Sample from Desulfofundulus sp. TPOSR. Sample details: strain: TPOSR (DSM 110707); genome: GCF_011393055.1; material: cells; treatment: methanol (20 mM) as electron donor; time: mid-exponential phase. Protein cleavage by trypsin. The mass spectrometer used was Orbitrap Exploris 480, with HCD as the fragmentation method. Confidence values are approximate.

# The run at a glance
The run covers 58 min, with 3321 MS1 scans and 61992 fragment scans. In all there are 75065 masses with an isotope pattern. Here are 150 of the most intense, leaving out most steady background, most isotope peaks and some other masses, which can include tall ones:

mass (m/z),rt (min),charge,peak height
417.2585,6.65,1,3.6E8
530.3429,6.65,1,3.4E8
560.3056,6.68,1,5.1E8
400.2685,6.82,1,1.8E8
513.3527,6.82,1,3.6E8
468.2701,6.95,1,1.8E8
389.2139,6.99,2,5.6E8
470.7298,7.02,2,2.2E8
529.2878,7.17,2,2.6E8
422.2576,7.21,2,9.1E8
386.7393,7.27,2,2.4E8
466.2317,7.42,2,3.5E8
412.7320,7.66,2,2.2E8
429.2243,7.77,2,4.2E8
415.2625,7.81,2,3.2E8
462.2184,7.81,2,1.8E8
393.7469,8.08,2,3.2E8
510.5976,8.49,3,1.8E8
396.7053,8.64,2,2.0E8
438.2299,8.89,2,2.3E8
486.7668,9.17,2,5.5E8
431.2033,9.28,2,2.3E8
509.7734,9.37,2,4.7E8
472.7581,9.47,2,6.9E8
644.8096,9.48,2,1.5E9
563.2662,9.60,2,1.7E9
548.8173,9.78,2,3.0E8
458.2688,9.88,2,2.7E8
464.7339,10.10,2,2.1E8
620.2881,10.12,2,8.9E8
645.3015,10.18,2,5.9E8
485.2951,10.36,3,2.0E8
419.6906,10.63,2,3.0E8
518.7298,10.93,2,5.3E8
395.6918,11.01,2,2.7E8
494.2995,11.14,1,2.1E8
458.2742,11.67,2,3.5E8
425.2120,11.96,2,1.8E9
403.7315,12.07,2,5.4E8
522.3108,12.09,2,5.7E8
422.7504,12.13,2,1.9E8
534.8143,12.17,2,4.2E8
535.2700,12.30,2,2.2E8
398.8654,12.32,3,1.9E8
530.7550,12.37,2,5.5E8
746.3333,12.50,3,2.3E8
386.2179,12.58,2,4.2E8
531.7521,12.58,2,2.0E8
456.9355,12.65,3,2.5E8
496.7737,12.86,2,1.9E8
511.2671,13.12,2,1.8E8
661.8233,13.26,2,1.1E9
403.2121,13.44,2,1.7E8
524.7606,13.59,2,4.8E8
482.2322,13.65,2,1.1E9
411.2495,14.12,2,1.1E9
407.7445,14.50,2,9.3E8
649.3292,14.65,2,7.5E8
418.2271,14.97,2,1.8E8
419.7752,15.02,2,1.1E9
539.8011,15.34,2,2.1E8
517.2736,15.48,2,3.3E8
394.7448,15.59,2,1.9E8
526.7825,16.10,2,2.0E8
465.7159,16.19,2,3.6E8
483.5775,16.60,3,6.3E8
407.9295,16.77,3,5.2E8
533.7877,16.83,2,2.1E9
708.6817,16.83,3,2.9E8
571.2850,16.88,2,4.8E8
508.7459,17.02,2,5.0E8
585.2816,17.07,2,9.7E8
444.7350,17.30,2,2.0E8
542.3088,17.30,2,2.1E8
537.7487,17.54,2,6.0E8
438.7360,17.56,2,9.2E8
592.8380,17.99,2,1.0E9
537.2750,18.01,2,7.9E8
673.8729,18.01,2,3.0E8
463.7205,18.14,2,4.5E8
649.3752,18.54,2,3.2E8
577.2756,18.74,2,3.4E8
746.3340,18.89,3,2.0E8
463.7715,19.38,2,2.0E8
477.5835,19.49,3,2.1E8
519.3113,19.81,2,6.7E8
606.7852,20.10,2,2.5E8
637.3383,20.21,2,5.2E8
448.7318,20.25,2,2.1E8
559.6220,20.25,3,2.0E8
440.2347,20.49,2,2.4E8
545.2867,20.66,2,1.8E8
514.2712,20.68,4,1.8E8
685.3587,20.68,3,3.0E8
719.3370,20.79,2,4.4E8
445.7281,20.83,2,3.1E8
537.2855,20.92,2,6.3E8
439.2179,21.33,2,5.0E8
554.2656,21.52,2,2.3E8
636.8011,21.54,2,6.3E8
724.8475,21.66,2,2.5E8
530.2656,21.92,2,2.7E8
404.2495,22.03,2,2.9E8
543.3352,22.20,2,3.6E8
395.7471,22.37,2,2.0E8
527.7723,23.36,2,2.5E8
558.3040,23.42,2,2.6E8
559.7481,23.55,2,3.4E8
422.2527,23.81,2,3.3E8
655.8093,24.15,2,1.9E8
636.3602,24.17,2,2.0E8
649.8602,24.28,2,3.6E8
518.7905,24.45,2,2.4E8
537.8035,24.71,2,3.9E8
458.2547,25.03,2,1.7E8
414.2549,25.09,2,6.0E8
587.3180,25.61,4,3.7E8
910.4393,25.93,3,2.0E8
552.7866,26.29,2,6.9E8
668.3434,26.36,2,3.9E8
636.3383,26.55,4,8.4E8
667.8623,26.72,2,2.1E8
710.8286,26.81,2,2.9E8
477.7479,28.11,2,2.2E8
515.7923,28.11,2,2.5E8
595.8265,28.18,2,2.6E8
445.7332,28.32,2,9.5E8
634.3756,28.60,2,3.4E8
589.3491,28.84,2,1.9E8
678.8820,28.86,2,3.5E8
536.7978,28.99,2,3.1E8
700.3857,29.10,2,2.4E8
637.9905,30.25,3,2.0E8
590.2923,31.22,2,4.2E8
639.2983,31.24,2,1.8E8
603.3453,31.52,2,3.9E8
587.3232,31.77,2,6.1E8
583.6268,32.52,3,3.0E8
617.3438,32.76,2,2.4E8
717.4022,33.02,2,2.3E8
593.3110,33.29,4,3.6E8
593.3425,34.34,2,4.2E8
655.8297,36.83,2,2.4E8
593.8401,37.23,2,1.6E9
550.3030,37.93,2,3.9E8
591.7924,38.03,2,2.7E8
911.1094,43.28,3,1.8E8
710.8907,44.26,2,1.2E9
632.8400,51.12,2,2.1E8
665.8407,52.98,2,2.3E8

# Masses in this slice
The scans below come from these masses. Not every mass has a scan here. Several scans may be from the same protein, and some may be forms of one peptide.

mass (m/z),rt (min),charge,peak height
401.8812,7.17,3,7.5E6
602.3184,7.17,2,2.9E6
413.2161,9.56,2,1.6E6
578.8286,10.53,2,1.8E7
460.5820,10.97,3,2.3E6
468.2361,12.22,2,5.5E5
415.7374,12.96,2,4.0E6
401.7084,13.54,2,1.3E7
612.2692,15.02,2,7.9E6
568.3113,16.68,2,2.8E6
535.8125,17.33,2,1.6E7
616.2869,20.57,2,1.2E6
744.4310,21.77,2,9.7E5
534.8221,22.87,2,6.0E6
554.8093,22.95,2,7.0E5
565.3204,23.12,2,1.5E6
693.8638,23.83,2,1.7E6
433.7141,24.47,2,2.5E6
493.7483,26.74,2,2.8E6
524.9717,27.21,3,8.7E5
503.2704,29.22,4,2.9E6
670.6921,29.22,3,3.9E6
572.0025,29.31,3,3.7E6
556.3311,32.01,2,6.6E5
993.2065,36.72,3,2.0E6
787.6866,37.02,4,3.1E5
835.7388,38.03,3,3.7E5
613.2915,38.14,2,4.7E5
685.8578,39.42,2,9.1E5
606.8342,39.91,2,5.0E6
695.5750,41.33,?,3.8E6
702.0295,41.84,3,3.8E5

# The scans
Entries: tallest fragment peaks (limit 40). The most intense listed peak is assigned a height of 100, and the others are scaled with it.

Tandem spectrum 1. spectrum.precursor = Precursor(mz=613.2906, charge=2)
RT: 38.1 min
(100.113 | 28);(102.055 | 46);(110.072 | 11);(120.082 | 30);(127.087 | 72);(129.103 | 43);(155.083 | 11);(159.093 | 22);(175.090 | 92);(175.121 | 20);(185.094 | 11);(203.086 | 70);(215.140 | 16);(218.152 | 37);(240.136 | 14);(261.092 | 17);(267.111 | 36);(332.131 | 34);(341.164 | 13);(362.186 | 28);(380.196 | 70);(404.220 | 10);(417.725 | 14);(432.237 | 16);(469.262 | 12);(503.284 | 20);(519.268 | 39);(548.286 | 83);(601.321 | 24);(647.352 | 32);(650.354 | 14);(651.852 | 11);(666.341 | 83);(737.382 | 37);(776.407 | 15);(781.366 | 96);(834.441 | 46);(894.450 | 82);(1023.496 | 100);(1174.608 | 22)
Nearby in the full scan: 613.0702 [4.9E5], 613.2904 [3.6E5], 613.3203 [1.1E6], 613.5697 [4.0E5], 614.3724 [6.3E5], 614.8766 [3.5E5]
Annotation: 1023.496 [y8]; 781.366 [y6]; 175.090 [a2]; 666.341 [y5]; 894.450 [y7]; 203.086 [b2]; 102.055 [imm. E]; 519.268 [y4]; 332.131 [b3]; 120.082 [imm. F]; 159.093 [imm. W]; 175.121 [y1]; 261.092 [int. ME]; 432.237 [y3]
Candidate: AMELDFSWAR (0.99)
Probable co-eluting peptide: HEIPAVEELEKGPWPSFVADAK (4+, m/z 613.07): 218.152 [y2]; 267.111 [b2]; 380.196 [b3]; 503.284 [y5]; 548.286 [b5]; 647.352 [b6]; 650.354 [y6]; 737.382 [y7]; 834.441 [y8]

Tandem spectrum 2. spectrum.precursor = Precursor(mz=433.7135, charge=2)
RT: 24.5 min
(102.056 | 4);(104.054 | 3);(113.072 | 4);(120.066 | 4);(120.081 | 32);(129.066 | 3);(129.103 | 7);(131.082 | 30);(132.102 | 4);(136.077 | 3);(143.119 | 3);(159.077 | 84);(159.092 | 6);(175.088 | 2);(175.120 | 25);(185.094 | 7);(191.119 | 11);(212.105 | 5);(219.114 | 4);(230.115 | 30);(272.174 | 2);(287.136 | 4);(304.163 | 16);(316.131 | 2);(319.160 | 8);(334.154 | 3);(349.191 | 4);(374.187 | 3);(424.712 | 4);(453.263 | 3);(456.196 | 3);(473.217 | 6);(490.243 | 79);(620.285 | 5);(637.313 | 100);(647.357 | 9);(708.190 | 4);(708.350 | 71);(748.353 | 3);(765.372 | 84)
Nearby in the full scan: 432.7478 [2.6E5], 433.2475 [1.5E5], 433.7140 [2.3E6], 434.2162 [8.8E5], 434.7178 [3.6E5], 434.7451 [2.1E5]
Annotation: 637.313 [y4]; 159.077 [b2]; 765.372 [y6]; 490.243 [y3]; 708.350 [y5]; 120.081 [imm. F]; 131.082 [a2]; 230.115 [b3]; 175.120 [y1]; 304.163 [y2]; 191.119 [int. AF-CO]; 319.160 [y4++]; 159.092 [imm. W]; 473.217 [y3-NH3]; 212.105 [b3-H2O]; 620.285 [y4-NH3]; 287.136 [y2-NH3]; 219.114 [int. AF]; 424.712 [parent-H2O++]; 102.056 [imm. E]; 374.187 [y6-H2O++]; 334.154 [int. FW]; 129.066 [int. GA]; 316.131 [int. WE]
Candidate: TGAFWER (0.70) / something unlisted (0.30)

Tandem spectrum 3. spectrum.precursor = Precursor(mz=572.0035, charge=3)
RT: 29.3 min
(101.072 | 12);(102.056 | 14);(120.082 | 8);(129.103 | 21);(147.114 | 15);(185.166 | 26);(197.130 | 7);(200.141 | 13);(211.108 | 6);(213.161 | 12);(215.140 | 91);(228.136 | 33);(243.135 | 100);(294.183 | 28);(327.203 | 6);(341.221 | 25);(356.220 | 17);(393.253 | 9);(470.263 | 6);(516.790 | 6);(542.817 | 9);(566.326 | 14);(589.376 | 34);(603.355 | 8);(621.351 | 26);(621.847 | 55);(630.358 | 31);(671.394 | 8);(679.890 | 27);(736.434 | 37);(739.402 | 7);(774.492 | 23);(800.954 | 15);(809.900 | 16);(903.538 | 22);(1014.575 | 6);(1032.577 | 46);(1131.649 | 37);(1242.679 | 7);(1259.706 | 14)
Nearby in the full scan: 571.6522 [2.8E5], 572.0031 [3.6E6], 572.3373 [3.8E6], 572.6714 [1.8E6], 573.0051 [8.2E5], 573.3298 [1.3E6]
Annotation: 243.135 [b2]; 215.140 [a2]; 621.847 [y11-NH3++]; 1032.577 [y9]; 736.434 [y13++]; 1131.649 [y10]; 589.376 [y5]; 228.136 [int. VQ]; 630.358 [y11++]; 294.183 [y2]; 679.890 [y12++]; 621.351 [y11-H2O++]; 185.166 [int. LV-CO]; 341.221 [int. LVQ]; 774.492 [y7]; 903.538 [y8]; 129.103 [y1-H2O]; 356.220 [b3]; 147.114 [y1]; 800.954 [y14++]; 566.326 [y10++]; 102.056 [imm. E]; 1259.706 [y11]; 200.141 [int. VQ-CO]; 101.072 [imm. Q]; 213.161 [int. LV]; 393.253 [y3]; 120.082 [imm. F]; 197.130 [y3++]; 1242.679 [y11-NH3]; 327.203 [int. VQV]; 470.263 [int. ELVQ]; 1014.575 [y9-H2O]; 516.790 [y9++]
Candidate: LELVQVEEGKPVVFK (0.99)

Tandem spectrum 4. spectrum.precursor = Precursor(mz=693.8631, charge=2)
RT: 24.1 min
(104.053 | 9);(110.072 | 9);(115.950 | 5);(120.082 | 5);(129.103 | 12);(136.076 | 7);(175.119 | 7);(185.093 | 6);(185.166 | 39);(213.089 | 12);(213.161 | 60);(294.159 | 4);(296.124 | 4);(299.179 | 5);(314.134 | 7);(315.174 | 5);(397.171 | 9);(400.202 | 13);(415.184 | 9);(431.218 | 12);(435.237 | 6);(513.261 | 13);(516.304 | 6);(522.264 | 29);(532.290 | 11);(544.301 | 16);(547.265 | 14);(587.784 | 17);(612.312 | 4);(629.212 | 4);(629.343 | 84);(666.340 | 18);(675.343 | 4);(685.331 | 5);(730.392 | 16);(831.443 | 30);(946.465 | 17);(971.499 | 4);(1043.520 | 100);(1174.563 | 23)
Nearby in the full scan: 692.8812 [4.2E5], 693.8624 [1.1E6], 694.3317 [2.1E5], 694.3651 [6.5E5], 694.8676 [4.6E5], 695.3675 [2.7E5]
Annotation: 1043.520 [y9]; 629.343 [y5]; 213.161 [b2]; 185.166 [a2]; 831.443 [y7]; 522.264 [y9++]; 1174.563 [y10]; 587.784 [y10++]; 946.465 [y8]; 730.392 [y6]; 513.261 [y9-H2O++]; 213.089 [int. PD]; 532.290 [y4]; 104.053 [imm. M]; 415.184 [int. PDTT]; 314.134 [int. PDT]; 136.076 [imm. Y]; 175.119 [y1]; 435.237 [y3]; 185.093 [int. PD-CO]; 612.312 [y5-NH3]; 296.124 [int. PDT-H2O]
Candidate: VIMPDTTPPPYR (0.99)

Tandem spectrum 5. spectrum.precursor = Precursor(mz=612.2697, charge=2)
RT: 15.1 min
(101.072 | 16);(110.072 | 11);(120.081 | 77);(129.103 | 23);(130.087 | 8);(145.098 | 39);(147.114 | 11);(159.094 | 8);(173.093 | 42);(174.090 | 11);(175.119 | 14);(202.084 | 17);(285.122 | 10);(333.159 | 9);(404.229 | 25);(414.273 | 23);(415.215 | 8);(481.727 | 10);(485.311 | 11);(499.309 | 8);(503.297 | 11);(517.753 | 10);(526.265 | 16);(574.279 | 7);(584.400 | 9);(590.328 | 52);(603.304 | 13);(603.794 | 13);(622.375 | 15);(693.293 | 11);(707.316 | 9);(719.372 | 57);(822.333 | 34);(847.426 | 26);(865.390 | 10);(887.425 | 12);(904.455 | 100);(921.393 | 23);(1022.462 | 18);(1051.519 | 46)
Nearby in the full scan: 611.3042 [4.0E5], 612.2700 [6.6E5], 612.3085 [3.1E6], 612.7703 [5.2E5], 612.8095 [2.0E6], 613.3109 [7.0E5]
Annotation: 822.333 [y6]; 921.393 [y7]; 1022.462 [y8]; 202.084 [b2]; 175.119 [y1]; 693.293 [y5]; 174.090 [a2]; 285.122 [b3-H2O]
Candidate: NSTVEEMEER (0.99)

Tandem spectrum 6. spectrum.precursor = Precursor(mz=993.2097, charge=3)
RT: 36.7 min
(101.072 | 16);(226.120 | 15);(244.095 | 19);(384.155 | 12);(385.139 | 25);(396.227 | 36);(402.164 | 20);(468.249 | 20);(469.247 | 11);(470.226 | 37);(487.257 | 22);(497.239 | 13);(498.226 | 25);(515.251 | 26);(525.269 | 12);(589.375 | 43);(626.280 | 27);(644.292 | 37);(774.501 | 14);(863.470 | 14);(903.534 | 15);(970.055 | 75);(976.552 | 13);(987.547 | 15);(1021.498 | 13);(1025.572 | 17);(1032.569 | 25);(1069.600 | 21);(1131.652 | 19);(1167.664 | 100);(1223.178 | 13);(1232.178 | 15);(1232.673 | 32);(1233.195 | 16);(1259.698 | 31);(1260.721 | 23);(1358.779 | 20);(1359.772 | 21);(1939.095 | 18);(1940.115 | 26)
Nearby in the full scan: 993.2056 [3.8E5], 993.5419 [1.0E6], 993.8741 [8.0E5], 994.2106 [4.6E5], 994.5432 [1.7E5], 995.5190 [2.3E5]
Against scan 3, this peptide measures about 1263.62 Da heavier. The peaks in common include that scan's y5, y7, y8, y9, y10 and y11.
Annotation: 1167.664 [y21++]; 970.055 [y17++]; 589.375 [y5]; 644.292 [b6]; 396.227 [int. PVAQ]; 1232.673 [y22++ M+1]; 1259.698 [y11]; 626.280 [b6-H2O]; 515.251 [b5]; 385.139 [b4-NH3]; 1032.569 [y9]; 498.226 [b5-NH3]; 487.257 [a5]; 1069.600 [y19++]; 1359.772 [y12 M+1]; 468.249 [int. PQLE]; 402.164 [b4]; 1358.779 [y12]; 1131.652 [y10]; 244.095 [b2]; 1939.095 [y17]; 1025.572 [y18-NH3++]; 101.072 [a1]; 1232.178 [y22++]; 226.120 [int. QP]; 903.534 [y8]; 774.501 [y7]; 1223.178 [y22-H2O++]; 1021.498 [b10-H2O]; 497.239 [b5-H2O]; 384.155 [b4-H2O]
Candidate: QDTGIEPVAQPQLELVQVEEGKPVVFK (0.99)

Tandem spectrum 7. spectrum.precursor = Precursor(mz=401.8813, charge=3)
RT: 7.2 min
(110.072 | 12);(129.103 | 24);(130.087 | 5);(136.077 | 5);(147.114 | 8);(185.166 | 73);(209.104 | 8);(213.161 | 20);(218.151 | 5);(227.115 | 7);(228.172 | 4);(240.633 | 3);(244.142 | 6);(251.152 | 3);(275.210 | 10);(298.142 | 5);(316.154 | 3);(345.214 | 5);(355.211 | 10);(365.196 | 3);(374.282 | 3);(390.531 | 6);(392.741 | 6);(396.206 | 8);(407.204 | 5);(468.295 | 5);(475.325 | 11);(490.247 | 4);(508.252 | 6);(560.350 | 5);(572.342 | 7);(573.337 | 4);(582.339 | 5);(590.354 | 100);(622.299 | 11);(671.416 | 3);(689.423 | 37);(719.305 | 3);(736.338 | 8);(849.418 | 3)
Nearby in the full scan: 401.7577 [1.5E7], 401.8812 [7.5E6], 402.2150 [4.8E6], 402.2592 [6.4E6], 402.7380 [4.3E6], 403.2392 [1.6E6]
Annotation: 129.103 [y1-H2O]; 110.072 [imm. H]; 622.299 [b5]; 355.211 [y3]; 396.206 [parent-NH3+++]; 736.338 [b6]; 147.114 [y1]; 227.115 [b2-NH3]; 508.252 [b4]; 244.142 [b2]; 582.339 [y5]; 407.204 [b3]; 136.077 [imm. Y]; 218.151 [y2]; 468.295 [y4]; 130.087 [y1-NH3]; 490.247 [b4-H2O]; 719.305 [b6-NH3]; 849.418 [b7]; 365.196 [int. NLH]
Candidate: SRYTNNLHAK (0.99)

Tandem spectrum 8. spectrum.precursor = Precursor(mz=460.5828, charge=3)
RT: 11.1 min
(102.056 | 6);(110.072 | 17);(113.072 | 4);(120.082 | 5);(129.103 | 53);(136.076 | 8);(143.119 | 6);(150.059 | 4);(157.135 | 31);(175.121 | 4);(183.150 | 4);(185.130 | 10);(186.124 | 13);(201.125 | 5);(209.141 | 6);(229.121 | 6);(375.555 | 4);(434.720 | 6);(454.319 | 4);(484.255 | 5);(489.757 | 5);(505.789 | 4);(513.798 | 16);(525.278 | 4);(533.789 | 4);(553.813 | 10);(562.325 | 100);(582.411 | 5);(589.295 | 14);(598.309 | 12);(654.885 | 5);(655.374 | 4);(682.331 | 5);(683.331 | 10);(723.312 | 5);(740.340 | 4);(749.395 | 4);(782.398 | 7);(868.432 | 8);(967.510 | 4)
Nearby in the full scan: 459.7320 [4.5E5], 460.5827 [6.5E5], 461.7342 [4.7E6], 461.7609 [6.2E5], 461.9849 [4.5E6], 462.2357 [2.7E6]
Annotation: 157.135 [a2]; 110.072 [imm. H]; 598.309 [y11++]; 185.130 [b2]; 868.432 [y8]; 434.720 [y8++]; 102.056 [imm. E]; 723.312 [y7-NH3]; 484.255 [y9++]; 525.278 [y10-NH3++]; 740.340 [y7]; 967.510 [y9]; 533.789 [y10++]
Candidate: AIEVVKQEGAHAQ (0.85) / something unlisted (0.15)

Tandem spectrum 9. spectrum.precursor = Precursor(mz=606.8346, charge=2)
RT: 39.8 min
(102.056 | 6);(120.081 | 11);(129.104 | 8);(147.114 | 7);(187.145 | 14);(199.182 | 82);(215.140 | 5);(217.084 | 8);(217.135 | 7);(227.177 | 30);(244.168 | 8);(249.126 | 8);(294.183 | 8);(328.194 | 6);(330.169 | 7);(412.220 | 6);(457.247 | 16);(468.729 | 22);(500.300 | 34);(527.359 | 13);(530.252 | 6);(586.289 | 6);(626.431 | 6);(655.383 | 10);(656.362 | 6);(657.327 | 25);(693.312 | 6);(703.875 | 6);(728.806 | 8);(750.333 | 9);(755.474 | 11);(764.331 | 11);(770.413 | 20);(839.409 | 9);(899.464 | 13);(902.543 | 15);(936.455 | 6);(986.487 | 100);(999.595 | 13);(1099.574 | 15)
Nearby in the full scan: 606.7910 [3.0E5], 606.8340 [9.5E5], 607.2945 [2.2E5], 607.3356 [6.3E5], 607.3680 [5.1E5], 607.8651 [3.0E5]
Annotation: 986.487 [y8]; 199.182 [a2]; 227.177 [b2]; 657.327 [y5]; 770.413 [y6]; 457.247 [y3]; 1099.574 [y9]; 899.464 [y7]; 120.081 [imm. F]; 294.183 [y2]; 129.104 [y1-H2O]; 217.084 [int. SE]; 147.114 [y1]; 330.169 [int. LSE]; 102.056 [imm. E]; 586.289 [y4]
Candidate: LLSEIAEYFK (0.99)

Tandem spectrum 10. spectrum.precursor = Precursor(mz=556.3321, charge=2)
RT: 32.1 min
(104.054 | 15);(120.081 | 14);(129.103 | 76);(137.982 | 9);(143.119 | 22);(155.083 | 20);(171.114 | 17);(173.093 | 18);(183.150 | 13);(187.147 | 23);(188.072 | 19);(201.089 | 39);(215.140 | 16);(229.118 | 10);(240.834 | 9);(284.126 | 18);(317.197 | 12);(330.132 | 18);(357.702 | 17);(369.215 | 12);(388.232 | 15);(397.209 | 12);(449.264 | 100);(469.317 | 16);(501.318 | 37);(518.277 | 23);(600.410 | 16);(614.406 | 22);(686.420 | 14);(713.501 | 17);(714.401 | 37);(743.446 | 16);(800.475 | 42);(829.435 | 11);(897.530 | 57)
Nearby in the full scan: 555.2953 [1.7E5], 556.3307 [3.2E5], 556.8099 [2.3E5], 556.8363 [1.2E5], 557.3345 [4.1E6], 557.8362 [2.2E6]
Annotation: 449.264 [y9++]; 897.530 [y9]; 800.475 [y8]; 501.318 [y5]; 187.147 [a2]; 614.406 [y6]; 155.083 [int. PG]; 284.126 [int. PGE]; 215.140 [b2]; 743.446 [y7]; 388.232 [y4]; 317.197 [y3]; 369.215 [b4]; 397.209 [int. PGEI]
Candidate: LTPGEILAAAR (0.99)

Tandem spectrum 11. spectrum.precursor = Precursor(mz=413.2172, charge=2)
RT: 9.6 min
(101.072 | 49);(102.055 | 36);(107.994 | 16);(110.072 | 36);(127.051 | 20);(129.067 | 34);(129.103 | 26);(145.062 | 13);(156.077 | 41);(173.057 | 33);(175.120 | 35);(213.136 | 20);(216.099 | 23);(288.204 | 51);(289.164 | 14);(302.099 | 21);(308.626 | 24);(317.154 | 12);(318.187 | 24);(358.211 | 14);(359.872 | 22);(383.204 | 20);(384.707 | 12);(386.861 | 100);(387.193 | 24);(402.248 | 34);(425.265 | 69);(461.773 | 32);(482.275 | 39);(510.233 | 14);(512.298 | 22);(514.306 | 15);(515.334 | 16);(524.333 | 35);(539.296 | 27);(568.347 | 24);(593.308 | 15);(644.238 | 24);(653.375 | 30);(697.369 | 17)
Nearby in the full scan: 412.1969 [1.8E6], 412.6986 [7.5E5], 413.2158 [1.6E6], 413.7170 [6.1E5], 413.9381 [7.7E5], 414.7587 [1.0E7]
Annotation: 425.265 [y3]; 288.204 [y2]; 110.072 [imm. H]; 102.055 [imm. E]; 524.333 [y4]; 175.120 [y1]; 173.057 [b2]; 653.375 [y5]; 318.187 [y5-H2O++]; 302.099 [b3]; 145.062 [a2]; 317.154 [b6-H2O++]; 384.707 [y6++]
Candidate: GDEVHLR (0.99)

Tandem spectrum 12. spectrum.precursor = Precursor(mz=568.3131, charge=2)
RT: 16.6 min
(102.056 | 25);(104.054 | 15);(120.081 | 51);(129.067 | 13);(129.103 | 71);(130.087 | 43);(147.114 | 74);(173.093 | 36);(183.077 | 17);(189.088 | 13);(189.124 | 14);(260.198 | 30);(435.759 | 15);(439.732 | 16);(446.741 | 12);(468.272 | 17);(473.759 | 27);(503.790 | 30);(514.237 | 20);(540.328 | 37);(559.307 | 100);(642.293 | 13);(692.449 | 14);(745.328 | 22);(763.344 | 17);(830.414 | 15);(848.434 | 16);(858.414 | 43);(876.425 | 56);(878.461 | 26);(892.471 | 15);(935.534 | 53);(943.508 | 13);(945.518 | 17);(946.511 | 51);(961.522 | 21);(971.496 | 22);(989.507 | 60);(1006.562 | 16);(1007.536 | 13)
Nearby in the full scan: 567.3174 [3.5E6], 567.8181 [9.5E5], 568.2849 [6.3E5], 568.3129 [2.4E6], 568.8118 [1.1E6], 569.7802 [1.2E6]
Annotation: 559.307 [parent-H2O++]; 147.114 [y1]; 129.103 [y1-H2O]; 989.507 [b9]; 876.425 [b8]; 935.534 [y8]; 130.087 [y1-NH3]; 858.414 [b8-H2O]; 173.093 [a2]; 503.790 [y9++]; 260.198 [y2]; 102.056 [a1]; 745.328 [b7-H2O]; 971.496 [b9-H2O]; 183.077 [b2-H2O]; 468.272 [y8++]; 763.344 [b7]; 848.434 [a8]; 692.449 [y5]; 129.067 [int. AG]
Candidate: EAGADRYLLK (0.99)

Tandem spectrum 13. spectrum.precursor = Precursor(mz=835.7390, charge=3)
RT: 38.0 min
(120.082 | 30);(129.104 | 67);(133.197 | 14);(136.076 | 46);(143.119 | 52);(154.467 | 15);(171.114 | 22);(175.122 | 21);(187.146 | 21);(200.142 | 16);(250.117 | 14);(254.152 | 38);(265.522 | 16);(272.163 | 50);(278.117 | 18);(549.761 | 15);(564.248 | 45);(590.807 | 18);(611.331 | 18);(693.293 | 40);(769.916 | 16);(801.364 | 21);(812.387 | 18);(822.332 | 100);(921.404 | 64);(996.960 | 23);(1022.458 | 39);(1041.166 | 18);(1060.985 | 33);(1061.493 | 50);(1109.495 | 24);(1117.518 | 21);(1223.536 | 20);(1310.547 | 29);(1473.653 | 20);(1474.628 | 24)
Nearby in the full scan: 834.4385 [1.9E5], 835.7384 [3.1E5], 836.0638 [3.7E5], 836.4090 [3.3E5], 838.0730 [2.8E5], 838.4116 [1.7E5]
Against scan 5, the neutral mass is about 1281.67 Da heavier. Recurring here: scan 5's y1, y5, y6, y7 and y8.
Annotation: 822.332 [y6]; 921.404 [y7]; 143.119 [a2]; 1061.493 [y17++ M+1]; 272.163 [b3]; 136.076 [imm. Y]; 564.248 [y4]; 693.293 [y5]; 1022.458 [y8]; 254.152 [b3-H2O]; 1060.985 [y17++]; 1310.547 [y11]; 1109.495 [y9]; 171.114 [b2]; 1117.518 [y18++]; 801.364 [y13++]; 175.122 [y1]; 1473.653 [y12]; 1223.536 [y10]; 278.117 [int. NY]
Candidate: GLTLENYLKYSNSTVEEMEER (0.99)

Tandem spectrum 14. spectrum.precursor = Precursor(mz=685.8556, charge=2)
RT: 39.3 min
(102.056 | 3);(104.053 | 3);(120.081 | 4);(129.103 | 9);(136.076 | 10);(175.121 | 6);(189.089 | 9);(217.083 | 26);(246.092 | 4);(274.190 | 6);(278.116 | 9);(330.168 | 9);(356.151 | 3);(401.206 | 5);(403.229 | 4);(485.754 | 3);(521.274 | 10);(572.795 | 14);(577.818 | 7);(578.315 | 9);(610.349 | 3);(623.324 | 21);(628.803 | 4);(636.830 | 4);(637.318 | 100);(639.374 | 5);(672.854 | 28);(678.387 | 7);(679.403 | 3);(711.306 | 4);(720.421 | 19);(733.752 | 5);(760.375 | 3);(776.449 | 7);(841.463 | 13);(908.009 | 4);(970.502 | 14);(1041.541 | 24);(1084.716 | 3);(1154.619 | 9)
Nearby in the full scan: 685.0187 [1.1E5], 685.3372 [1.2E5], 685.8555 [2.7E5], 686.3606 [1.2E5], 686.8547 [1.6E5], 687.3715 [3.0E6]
Annotation: 217.083 [b2]; 1041.541 [y8]; 970.502 [y7]; 841.463 [y6]; 136.076 [imm. Y]; 521.274 [y8++]; 1154.619 [y9]; 330.168 [b3]; 578.315 [y9++ M+1]; 189.089 [a2]; 577.818 [y9++]; 678.387 [y5]; 274.190 [y2]; 175.121 [y1]; 401.206 [b4]; 120.081 [imm. F]; 403.229 [y3]; 485.754 [y7++]; 102.056 [imm. E]
Candidate: SEIAEYFKEVR (0.99)

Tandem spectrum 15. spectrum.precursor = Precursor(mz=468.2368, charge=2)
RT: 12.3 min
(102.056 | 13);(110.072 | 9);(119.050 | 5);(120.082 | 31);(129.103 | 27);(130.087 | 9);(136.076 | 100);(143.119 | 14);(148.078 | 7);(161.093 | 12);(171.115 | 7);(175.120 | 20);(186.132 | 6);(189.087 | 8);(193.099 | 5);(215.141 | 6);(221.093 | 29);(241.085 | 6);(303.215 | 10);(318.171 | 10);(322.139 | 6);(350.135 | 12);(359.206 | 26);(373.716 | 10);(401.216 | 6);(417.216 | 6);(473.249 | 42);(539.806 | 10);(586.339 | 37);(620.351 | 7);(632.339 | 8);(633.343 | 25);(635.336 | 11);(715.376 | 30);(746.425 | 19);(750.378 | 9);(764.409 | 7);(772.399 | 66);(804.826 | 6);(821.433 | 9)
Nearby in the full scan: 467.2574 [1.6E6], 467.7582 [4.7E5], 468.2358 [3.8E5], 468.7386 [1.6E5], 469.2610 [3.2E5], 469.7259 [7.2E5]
Annotation: 136.076 [imm. Y]; 772.399 [y7]; 473.249 [y4]; 586.339 [y5]; 715.376 [y6]; 221.093 [b2]; 359.206 [y3]; 175.120 [y1]; 102.056 [imm. E]; 350.135 [b3]; 322.139 [a3]; 193.099 [a2]
Candidate: YGEINPSR (0.99)

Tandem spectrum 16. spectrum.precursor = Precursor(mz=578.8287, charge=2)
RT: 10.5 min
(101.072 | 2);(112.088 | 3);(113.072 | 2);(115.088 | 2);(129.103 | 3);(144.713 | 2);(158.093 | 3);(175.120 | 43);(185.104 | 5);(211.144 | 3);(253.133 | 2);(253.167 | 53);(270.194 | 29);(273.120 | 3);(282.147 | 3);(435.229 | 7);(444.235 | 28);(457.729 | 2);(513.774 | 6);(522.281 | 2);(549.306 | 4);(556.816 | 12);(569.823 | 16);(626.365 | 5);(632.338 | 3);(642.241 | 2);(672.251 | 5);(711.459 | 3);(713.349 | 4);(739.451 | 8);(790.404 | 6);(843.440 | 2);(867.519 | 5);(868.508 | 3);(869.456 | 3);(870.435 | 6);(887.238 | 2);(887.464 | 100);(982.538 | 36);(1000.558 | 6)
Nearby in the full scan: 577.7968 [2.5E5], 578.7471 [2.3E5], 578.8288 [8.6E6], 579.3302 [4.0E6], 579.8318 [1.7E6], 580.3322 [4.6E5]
Annotation: 887.464 [y8]; 253.167 [b2-NH3]; 175.120 [y1]; 982.538 [b9]; 270.194 [b2]; 444.235 [y8++]; 569.823 [parent-H2O++]; 739.451 [b7]; 435.229 [y8-H2O++]; 870.435 [y8-NH3]; 513.774 [y9-NH3++]; 790.404 [y7]; 626.365 [b6]; 711.459 [a7]; 869.456 [y8-H2O]; 112.088 [imm. R-NH3]; 273.120 [y2-NH3]; 158.093 [y1-NH3]; 632.338 [y5]; 522.281 [y9++]; 101.072 [imm. Q]
Candidate: LRPGTTLQDR (0.99)

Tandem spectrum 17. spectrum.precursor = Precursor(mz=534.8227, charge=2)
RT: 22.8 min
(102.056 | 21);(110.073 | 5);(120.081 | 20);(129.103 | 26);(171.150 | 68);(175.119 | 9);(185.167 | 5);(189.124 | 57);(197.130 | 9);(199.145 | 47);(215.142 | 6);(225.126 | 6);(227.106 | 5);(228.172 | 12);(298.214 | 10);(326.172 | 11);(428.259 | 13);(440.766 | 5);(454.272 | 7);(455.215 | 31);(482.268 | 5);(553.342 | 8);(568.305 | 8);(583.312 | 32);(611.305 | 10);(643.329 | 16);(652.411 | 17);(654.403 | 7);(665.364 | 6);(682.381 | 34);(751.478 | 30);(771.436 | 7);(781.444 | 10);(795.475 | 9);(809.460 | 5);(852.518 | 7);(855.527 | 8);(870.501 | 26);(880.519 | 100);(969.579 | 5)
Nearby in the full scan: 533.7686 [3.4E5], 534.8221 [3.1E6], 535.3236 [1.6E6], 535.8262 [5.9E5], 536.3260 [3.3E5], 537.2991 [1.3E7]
Annotation: 880.519 [b8]; 171.150 [a2]; 189.124 [y2]; 199.145 [b2]; 455.215 [int. PEVE]; 751.478 [b7]; 870.501 [y8]; 102.056 [imm. E]; 652.411 [b6]; 643.329 [y6]; 228.172 [int. VK]; 326.172 [int. PEV]; 298.214 [b3]; 568.305 [int. PEVEL]; 771.436 [y7]; 454.272 [int. VKPE]; 227.106 [int. PE]; 440.766 [b8++]; 969.579 [y9]
Candidate: VVVKPEVELG (0.99)

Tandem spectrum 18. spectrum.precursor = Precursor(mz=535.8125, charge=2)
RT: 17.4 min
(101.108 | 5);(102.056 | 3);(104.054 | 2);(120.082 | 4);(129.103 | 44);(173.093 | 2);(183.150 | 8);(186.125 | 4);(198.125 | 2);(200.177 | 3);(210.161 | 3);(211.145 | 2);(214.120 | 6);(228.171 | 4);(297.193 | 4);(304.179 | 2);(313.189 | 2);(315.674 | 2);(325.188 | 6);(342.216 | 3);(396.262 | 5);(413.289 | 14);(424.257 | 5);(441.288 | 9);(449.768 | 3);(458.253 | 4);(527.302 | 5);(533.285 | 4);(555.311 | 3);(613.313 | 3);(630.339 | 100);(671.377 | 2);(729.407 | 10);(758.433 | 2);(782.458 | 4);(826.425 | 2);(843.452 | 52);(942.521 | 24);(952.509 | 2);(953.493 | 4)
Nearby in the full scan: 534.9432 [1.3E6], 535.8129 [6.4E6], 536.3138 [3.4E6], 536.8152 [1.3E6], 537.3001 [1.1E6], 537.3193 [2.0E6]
Annotation: 630.339 [y6]; 843.452 [y8]; 942.521 [y9]; 413.289 [a4]; 729.407 [y7]; 441.288 [b4]; 214.120 [int. VN]; 325.188 [b3-NH3]; 527.302 [parent-NH3++]; 424.257 [b4-NH3]; 101.108 [a1]; 458.253 [y4-H2O]; 120.082 [imm. F]; 228.171 [b2]; 186.125 [int. VN-CO]; 533.285 [y5]; 342.216 [b3]; 200.177 [a2]; 210.161 [b2-H2O]; 555.311 [int. PGFRP]; 613.313 [y6-NH3]; 449.768 [b8++]; 313.189 [int. VNV]; 826.425 [y8-NH3]; 304.179 [int. FR]; 211.145 [b2-NH3]; 315.674 [y6++]; 173.093 [y2]
Candidate: KVNVPGFRPG (0.99)

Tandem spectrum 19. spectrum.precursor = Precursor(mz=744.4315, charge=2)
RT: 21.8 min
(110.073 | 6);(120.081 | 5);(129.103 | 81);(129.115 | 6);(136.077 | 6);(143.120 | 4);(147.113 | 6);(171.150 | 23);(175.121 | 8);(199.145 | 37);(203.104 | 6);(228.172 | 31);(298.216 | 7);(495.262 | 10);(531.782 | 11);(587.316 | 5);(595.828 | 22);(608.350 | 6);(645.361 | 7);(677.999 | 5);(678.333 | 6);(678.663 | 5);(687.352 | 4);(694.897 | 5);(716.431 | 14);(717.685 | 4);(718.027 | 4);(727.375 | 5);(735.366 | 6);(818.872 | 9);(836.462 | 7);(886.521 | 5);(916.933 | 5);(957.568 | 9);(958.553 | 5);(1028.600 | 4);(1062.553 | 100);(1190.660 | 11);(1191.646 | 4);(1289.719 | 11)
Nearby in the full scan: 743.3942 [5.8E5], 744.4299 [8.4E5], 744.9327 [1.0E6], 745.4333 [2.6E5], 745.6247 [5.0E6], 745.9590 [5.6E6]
Relative to scan 17, the neutral mass is about 419.22 Da heavier. Shared peaks include scan 17's b2 and b3. Shifted by that mass: that scan's y2 to 608.350 (y5 here), y6 to 1062.553 (y9 here), y7 to 1190.660 (y10 here), y8 to 1289.719 (y11 here).
Annotation: 1062.553 [y9]; 129.103 [y1-H2O]; 199.145 [b2]; 228.172 [int. VK]; 171.150 [a2]; 595.828 [y10++]; 1289.719 [y11]; 531.782 [y9++]; 1190.660 [y10]; 495.262 [y4]; 298.216 [b3]; 836.462 [y7]; 645.361 [y11++]; 147.113 [y1]; 136.077 [imm. Y]; 608.350 [y5]; 694.897 [y12++]; 587.316 [y10-NH3++]
Candidate: VVVKPEVELGQYK (0.99)

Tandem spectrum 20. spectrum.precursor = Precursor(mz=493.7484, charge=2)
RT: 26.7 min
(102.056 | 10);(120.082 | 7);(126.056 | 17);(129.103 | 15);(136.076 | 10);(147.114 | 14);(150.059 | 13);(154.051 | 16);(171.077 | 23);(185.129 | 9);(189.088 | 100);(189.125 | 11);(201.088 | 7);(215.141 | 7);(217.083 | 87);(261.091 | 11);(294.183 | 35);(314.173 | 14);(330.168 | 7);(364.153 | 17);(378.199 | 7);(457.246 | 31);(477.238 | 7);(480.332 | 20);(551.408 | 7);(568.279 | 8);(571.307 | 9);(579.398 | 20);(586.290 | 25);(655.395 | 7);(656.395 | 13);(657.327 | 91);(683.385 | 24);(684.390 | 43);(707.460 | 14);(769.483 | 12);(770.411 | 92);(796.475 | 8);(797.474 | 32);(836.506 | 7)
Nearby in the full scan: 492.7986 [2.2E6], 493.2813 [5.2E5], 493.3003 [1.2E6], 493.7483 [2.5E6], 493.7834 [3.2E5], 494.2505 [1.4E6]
Compared with scan 9, the neutral mass is about 226.17 Da lighter. Shared peaks include scan 9's y1, y2, y3, y4, y5 and y6.
Annotation: 189.088 [a2]; 770.411 [y6]; 657.327 [y5]; 217.083 [b2]; 294.183 [y2]; 457.246 [y3]; 586.290 [y4]; 364.153 [int. AEY]; 129.103 [y1-H2O]; 147.114 [y1]; 314.173 [int. EIA]; 136.076 [imm. Y]; 102.056 [imm. E]; 185.129 [int. IA]; 568.279 [y4-H2O]; 477.238 [int. IAEY]; 120.082 [imm. F]; 201.088 [int. AE]; 330.168 [b3]
Candidate: SEIAEYFK (0.99)

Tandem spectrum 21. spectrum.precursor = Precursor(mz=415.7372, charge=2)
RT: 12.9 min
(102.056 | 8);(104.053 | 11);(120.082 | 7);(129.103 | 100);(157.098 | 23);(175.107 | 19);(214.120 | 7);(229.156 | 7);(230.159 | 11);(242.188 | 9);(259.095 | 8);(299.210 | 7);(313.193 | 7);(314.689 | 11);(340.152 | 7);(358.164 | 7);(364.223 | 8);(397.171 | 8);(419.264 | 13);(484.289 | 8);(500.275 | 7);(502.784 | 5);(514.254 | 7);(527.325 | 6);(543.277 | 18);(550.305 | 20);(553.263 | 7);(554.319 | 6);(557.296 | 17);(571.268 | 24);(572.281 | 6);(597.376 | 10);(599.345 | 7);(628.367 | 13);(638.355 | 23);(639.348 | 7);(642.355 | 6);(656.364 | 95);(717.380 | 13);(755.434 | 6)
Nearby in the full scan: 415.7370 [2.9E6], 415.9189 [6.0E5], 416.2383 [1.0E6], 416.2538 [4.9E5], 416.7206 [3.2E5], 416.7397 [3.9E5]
Annotation: 656.364 [b6]; 571.268 [y6-H2O]; 157.098 [y2-H2O]; 638.355 [b6-H2O]; 175.107 [y2]; 717.380 [y7]; 628.367 [a6]; 242.188 [b2]; 102.056 [imm. E]; 500.275 [b4]; 599.345 [b5]; 358.164 [int. EEV]; 214.120 [y3-H2O]; 340.152 [int. EEV-H2O]; 755.434 [b7]
Candidate: LKEEVGVG (0.99)

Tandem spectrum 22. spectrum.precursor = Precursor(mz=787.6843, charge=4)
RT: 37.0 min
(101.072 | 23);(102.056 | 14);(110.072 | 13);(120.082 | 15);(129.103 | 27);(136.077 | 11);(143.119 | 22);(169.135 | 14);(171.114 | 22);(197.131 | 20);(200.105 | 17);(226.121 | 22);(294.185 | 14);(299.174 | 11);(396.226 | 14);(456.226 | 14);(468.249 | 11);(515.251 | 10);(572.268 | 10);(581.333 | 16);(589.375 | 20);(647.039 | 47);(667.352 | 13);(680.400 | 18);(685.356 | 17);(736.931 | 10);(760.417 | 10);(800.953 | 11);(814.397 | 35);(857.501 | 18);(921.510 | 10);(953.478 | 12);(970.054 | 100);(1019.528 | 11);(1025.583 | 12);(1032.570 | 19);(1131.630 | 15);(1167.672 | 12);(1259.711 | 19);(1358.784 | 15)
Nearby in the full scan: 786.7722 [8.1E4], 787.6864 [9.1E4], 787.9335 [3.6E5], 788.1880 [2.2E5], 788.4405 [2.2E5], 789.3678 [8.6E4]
Relative to scan 6, this peptide measures about 170.10 Da heavier. Recurring here: that scan's y5, y9, y10, y11, y12, y17++ and y21++. Moved by the same mass: scan 6's b4 to 572.268 (b6 here), b5 to 685.356 (b7 here), b6 to 814.397 (b8 here).
Annotation: 970.054 [y17++]; 647.039 [y17+++]; 814.397 [b8]; 129.103 [y1-H2O]; 101.072 [imm. Q]; 171.114 [b2]; 143.119 [a2]; 226.121 [int. QP]; 589.375 [y5]; 197.131 [y3++]; 1032.570 [y9]; 1259.711 [y11]; 680.400 [int. PQLELV]; 857.501 [y15++]; 200.105 [int. AQ]; 685.356 [b7]; 581.333 [int. PQLEL]; 120.082 [imm. F]; 1131.630 [y10]; 1358.784 [y12]; 294.185 [y2]; 396.226 [int. PVAQ]; 102.056 [imm. E]; 667.352 [b7-H2O]; 1025.583 [y18-NH3++]; 1167.672 [y21++]; 468.249 [int. PQLE]; 800.953 [y14++]; 299.174 [b3]; 515.251 [b5]; 572.268 [b6]; 921.510 [y16++]
Candidate: AVQDTGIEPVAQPQLELVQVEEGKPVVFK (0.99)

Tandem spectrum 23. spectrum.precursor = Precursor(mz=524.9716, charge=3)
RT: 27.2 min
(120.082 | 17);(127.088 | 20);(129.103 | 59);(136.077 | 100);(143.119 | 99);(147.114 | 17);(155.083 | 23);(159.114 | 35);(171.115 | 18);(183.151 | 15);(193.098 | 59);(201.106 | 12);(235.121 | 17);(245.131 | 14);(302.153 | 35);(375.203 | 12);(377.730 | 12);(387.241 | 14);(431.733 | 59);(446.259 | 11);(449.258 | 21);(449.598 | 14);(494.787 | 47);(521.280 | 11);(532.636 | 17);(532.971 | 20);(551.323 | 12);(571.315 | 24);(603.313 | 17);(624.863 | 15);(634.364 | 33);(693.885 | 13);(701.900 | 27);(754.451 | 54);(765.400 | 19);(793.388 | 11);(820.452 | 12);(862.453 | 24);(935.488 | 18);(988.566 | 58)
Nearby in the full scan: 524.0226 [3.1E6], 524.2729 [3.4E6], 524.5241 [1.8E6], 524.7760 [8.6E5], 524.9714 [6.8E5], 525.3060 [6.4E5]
Annotation: 143.119 [a2]; 129.103 [y1-H2O]; 988.566 [y9]; 754.451 [y7]; 494.787 [y9++]; 302.153 [int. GPF]; 701.900 [y13++]; 171.115 [b2]; 120.082 [imm. F]; 147.114 [y1]; 624.863 [y11++]; 551.323 [y10++]; 377.730 [y7++]; 446.259 [y8++]
Candidate: GIGPFIPHPQTPLAK (0.99)

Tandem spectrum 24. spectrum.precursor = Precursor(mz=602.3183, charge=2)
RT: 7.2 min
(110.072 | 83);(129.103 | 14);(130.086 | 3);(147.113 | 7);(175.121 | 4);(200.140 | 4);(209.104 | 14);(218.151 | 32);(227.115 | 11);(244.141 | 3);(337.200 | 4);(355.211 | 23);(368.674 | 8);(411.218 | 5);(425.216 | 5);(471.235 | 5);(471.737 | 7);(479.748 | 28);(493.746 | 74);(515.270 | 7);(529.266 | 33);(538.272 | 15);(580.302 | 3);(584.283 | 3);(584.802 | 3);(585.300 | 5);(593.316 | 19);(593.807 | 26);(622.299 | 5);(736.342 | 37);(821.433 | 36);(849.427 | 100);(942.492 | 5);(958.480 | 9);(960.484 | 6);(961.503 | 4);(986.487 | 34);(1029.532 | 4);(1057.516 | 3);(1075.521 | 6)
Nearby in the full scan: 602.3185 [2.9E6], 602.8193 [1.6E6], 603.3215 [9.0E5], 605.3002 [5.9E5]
The same neutral mass as scan 7, at another charge and at about the same time. The peaks in common include that scan's b2, b5, b6, b7, y1, y2 and y3.
Annotation: 849.427 [b7]; 110.072 [imm. H]; 493.746 [b8++]; 736.342 [b6]; 821.433 [a7]; 986.487 [b8]; 529.266 [b9++]; 218.151 [y2]; 593.807 [parent-NH3++]; 355.211 [y3]; 593.316 [parent-H2O++]; 209.104 [int. HA]; 129.103 [y1-H2O]; 227.115 [b2-NH3]; 368.674 [b6++]; 147.113 [y1]; 622.299 [b5]; 942.492 [y8-H2O]; 425.216 [b7++]; 337.200 [y3-H2O]; 1029.532 [a9]; 200.140 [y2-H2O]; 1057.516 [b9]; 130.086 [y1-NH3]; 244.141 [b2]
Candidate: SRYTNNLHAK (0.99)

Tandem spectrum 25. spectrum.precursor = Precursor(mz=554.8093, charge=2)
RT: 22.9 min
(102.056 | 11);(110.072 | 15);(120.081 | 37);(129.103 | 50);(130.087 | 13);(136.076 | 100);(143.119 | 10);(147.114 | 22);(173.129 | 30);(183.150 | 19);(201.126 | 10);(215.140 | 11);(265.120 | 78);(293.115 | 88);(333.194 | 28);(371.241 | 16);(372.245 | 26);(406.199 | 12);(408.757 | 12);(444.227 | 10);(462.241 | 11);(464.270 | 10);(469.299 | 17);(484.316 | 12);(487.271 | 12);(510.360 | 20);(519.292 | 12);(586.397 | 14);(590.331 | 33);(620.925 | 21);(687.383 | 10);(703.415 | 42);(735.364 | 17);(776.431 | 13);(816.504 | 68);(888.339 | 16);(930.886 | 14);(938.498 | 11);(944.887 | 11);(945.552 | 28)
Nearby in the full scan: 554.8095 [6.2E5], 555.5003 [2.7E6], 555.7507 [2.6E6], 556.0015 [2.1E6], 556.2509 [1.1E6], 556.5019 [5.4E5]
Annotation: 136.076 [imm. Y]; 293.115 [b2]; 265.120 [a2]; 816.504 [y6]; 129.103 [y1-H2O]; 703.415 [y5]; 590.331 [y4]; 333.194 [y2]; 945.552 [y7]; 147.114 [y1]; 776.431 [b6]; 130.087 [y1-NH3]; 519.292 [b4]; 484.316 [int. EIIK]; 406.199 [b3]; 408.757 [y6++]; 462.241 [y3]; 102.056 [imm. E]; 464.270 [y7-H2O++]; 444.227 [y3-H2O]
Candidate: YEIIKEWK (0.99)

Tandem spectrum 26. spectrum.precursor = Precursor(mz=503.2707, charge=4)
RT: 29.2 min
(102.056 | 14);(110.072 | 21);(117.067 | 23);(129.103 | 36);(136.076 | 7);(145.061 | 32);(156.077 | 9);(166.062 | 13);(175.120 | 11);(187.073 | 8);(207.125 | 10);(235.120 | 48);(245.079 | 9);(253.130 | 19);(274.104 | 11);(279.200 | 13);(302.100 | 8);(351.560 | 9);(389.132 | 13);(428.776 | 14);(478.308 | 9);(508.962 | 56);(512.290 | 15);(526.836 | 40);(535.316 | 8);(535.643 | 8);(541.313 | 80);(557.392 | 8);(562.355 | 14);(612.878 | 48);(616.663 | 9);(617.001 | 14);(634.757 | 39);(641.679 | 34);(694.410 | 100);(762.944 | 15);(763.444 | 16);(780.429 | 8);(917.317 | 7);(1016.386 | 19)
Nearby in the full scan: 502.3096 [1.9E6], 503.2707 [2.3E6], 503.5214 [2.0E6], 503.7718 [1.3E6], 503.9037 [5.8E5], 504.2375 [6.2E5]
Annotation: 694.410 [y12++]; 541.313 [y14+++]; 508.962 [y13+++]; 612.878 [y11++]; 235.120 [int. PH]; 526.836 [y9++]; 641.679 [y17+++]; 145.061 [b2]; 117.067 [a2]; 110.072 [imm. H]; 763.444 [y13++ M+1]; 762.944 [y13++]; 102.056 [imm. E]; 562.355 [y10++]; 428.776 [y7++]; 389.132 [b4]; 279.200 [y4++]; 175.120 [y1]; 274.104 [b3]; 207.125 [int. PH-CO]; 478.308 [y8++]; 245.079 [int. ED]; 351.560 [y9+++]; 557.392 [y4]; 302.100 [int. GED]; 187.073 [int. GE]; 136.076 [imm. Y]
Candidate: SGEDPHYTAPVLADIIRR (0.99)

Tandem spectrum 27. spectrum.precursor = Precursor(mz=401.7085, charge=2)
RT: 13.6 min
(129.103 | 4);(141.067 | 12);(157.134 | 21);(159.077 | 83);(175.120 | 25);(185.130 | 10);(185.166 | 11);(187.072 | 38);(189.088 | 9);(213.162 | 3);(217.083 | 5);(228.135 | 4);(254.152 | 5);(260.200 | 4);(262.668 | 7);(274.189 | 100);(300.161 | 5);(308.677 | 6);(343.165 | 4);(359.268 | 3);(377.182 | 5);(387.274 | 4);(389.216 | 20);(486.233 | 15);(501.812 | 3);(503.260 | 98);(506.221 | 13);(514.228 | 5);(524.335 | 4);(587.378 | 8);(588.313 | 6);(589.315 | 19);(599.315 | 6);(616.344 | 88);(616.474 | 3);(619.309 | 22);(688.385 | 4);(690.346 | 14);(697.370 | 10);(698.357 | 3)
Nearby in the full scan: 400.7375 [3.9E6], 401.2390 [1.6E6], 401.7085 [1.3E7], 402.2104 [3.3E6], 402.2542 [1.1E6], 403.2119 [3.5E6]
Annotation: 274.189 [y2]; 503.260 [y4]; 616.344 [y5]; 159.077 [a2]; 187.072 [b2]; 175.120 [y1]; 157.134 [int. AL-CO]; 389.216 [y3]; 486.233 [y4-NH3]; 185.130 [int. AL]; 308.677 [y5++]; 599.315 [y5-NH3]; 300.161 [b3]; 343.165 [int. LND]; 228.135 [int. LN]
Candidate: DALNDVR (0.98)

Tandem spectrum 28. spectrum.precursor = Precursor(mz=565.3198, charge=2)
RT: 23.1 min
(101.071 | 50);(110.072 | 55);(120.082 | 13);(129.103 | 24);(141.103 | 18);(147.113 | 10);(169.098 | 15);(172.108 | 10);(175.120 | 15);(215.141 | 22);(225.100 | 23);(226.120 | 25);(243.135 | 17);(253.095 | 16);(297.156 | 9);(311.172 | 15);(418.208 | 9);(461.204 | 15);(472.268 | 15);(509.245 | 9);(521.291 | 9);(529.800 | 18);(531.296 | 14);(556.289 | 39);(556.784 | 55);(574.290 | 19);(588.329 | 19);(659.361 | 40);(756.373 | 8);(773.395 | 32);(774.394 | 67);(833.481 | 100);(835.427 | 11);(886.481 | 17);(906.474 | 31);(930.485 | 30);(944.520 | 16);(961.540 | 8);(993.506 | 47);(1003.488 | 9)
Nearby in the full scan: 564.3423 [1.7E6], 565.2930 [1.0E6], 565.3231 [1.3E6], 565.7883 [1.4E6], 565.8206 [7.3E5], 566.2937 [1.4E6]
Annotation: 833.481 [y7]; 101.071 [imm. Q]; 129.103 [y1-H2O]; 574.290 [int. PAYEI]; 529.800 [y9++]; 141.103 [a2]; 944.520 [y8-NH3]; 461.204 [int. PAYE]; 472.268 [y8-H2O++]; 169.098 [b2]; 147.113 [y1]; 521.291 [y9-NH3++]; 297.156 [b3]; 961.540 [y8]
Candidate: APQPAYEIIK (0.75) / something unlisted (0.25)

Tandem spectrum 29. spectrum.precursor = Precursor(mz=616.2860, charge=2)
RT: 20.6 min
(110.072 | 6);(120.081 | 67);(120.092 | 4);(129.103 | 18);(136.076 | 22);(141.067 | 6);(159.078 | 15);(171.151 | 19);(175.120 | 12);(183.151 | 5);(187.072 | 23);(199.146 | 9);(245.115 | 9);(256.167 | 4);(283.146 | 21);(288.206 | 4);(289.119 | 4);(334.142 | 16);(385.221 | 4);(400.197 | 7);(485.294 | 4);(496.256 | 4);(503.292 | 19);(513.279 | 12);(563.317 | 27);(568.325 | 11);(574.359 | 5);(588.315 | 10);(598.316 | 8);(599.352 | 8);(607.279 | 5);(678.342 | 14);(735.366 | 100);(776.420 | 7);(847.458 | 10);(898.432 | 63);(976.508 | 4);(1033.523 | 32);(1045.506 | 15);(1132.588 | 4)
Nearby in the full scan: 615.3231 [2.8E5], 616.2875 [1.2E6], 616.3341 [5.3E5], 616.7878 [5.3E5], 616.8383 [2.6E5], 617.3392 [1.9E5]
Annotation: 735.366 [y7]; 120.081 [imm. F]; 898.432 [y8]; 563.317 [y5]; 187.072 [b2]; 136.076 [imm. Y]; 334.142 [b3]; 159.078 [a2]; 1045.506 [y9]; 678.342 [y6]; 175.120 [y1]; 607.279 [parent-H2O++]; 288.206 [y2]
Candidate: GEFYGDSSTLR (0.99)

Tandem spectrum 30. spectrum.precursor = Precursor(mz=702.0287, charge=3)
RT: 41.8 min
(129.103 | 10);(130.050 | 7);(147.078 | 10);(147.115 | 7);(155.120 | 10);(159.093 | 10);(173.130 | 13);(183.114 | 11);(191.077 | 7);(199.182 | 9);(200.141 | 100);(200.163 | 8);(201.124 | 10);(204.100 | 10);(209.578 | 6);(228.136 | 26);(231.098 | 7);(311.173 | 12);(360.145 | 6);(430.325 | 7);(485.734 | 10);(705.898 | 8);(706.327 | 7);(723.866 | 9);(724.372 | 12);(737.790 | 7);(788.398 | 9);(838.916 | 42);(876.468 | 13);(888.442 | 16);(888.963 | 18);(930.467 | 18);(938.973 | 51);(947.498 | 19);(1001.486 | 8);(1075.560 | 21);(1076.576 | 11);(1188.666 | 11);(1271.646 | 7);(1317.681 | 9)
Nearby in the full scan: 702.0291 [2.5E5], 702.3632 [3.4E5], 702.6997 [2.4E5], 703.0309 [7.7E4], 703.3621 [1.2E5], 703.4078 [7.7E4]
Annotation: 200.141 [a2]; 938.973 [y16++]; 838.916 [y14++]; 228.136 [b2]; 1075.560 [y9]; 947.498 [y8]; 930.467 [y8-NH3]; 888.442 [y15++]; 876.468 [y7]; 724.372 [y12++ M+1]; 311.173 [b3-H2O]; 201.124 [y2-NH3]; 129.103 [y1-H2O]; 788.398 [y13++]; 1317.681 [y11]; 723.866 [y12++]; 147.115 [y1]; 231.098 [int. TE]
Candidate: NITVTEEEIQAEIERMAK (0.99)

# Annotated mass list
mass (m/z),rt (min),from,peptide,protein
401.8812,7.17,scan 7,SRYTNNLHAK,Rubredoxin-like domain-containing protein (A0A1M6LTJ8)
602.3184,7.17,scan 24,SRYTNNLHAK,Rubredoxin-like domain-containing protein (A0A1M6LTJ8)
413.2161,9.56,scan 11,GDEVHLR,Iron-only hydrogenase maturation protein HydE (A0A1M6ENJ0)
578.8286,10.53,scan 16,LRPGTTLQDR,Iron-only hydrogenase maturation protein HydE (A0A1M6ENJ0)
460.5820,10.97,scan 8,AIEVVKQEGAHAQ,"Oxaloacetate decarboxylase, alpha subunit (A0A1M6BJ42)"
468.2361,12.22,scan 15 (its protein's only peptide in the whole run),YGEINPSR,4Fe-4S dicluster domain-containing protein (A0A6N7IRB0) (rests on one peptide)
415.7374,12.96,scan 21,LKEEVGVG,Iron-only hydrogenase maturation protein HydE (A0A1M6ENJ0)
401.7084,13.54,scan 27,DALNDVR,"Oxaloacetate decarboxylase, alpha subunit (A0A1M6BJ42)"
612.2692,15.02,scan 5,NSTVEEMEER,tig
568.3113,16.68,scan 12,EAGADRYLLK,Iron-only hydrogenase maturation protein HydE (A0A1M6ENJ0)
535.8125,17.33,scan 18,KVNVPGFRPG,tig
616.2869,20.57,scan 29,GEFYGDSSTLR,Oligosaccharide amylase (A0A1M6EYI8)
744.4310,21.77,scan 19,VVVKPEVELGQYK,tig
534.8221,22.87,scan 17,VVVKPEVELG,tig
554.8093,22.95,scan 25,YEIIKEWK,"Oxaloacetate decarboxylase, alpha subunit (A0A1M6BJ42)"
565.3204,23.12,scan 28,APQPAYEIIK (uncertain),"Oxaloacetate decarboxylase, alpha subunit (A0A1M6BJ42), if the peptide is right"
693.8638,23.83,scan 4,VIMPDTTPPPYR,Iron-only hydrogenase maturation protein HydE (A0A1M6ENJ0)
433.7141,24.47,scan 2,TGAFWER (uncertain),-
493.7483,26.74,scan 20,SEIAEYFK,"Oxaloacetate decarboxylase, alpha subunit (A0A1M6BJ42)"
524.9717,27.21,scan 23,GIGPFIPHPQTPLAK,Iron-only hydrogenase maturation protein HydE (A0A1M6ENJ0)
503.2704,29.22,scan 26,SGEDPHYTAPVLADIIRR,Iron-only hydrogenase maturation protein HydE (A0A1M6ENJ0)
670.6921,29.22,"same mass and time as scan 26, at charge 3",SGEDPHYTAPVLADIIRR,Iron-only hydrogenase maturation protein HydE (A0A1M6ENJ0)
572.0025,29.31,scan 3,LELVQVEEGKPVVFK,tig
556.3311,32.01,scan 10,LTPGEILAAAR,Iron-only hydrogenase maturation protein HydE (A0A1M6ENJ0)
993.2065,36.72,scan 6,QDTGIEPVAQPQLELVQVEEGKPVVFK,tig
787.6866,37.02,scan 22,AVQDTGIEPVAQPQLELVQVEEGKPVVFK,tig
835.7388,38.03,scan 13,GLTLENYLKYSNSTVEEMEER,tig
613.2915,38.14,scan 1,AMELDFSWAR,glgA
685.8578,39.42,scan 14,SEIAEYFKEVR,"Oxaloacetate decarboxylase, alpha subunit (A0A1M6BJ42)"
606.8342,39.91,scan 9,LLSEIAEYFK,"Oxaloacetate decarboxylase, alpha subunit (A0A1M6BJ42)"
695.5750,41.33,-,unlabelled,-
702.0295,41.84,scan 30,NITVTEEEIQAEIERMAK,tig

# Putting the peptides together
- Scans 3, 5, 6, 13, 17, 18, 19, 22 and 30: 9 peptides of Trigger factor (tig, A0A1M6IYP4, Desulfofundulus thermosubterraneus). These scans cover residues 38-47, 79-107, 110-122, 327-347 and 370-387 of its 438 residues.
- Scans 4, 10, 11, 12, 16, 21, 23 and 26: 8 peptides of Iron-only hydrogenase maturation protein HydE (SAMN02745219_01260, A0A1M6ENJ0, Desulfofundulus thermosubterraneus). These scans cover residues 50-56, 86-96, 110-135, 154-163, 175-184, 230-244 and 293-304 of its 354 residues.
- Scans 8, 9, 14, 20, 25 and 27: 6 peptides of Oxaloacetate decarboxylase, alpha subunit (SAMN02745219_00413, A0A1M6BJ42, Desulfofundulus thermosubterraneus). These scans cover residues 119-125, 130-142, 188-195 and 264-276 of its 463 residues. Scan 28 may belong here too.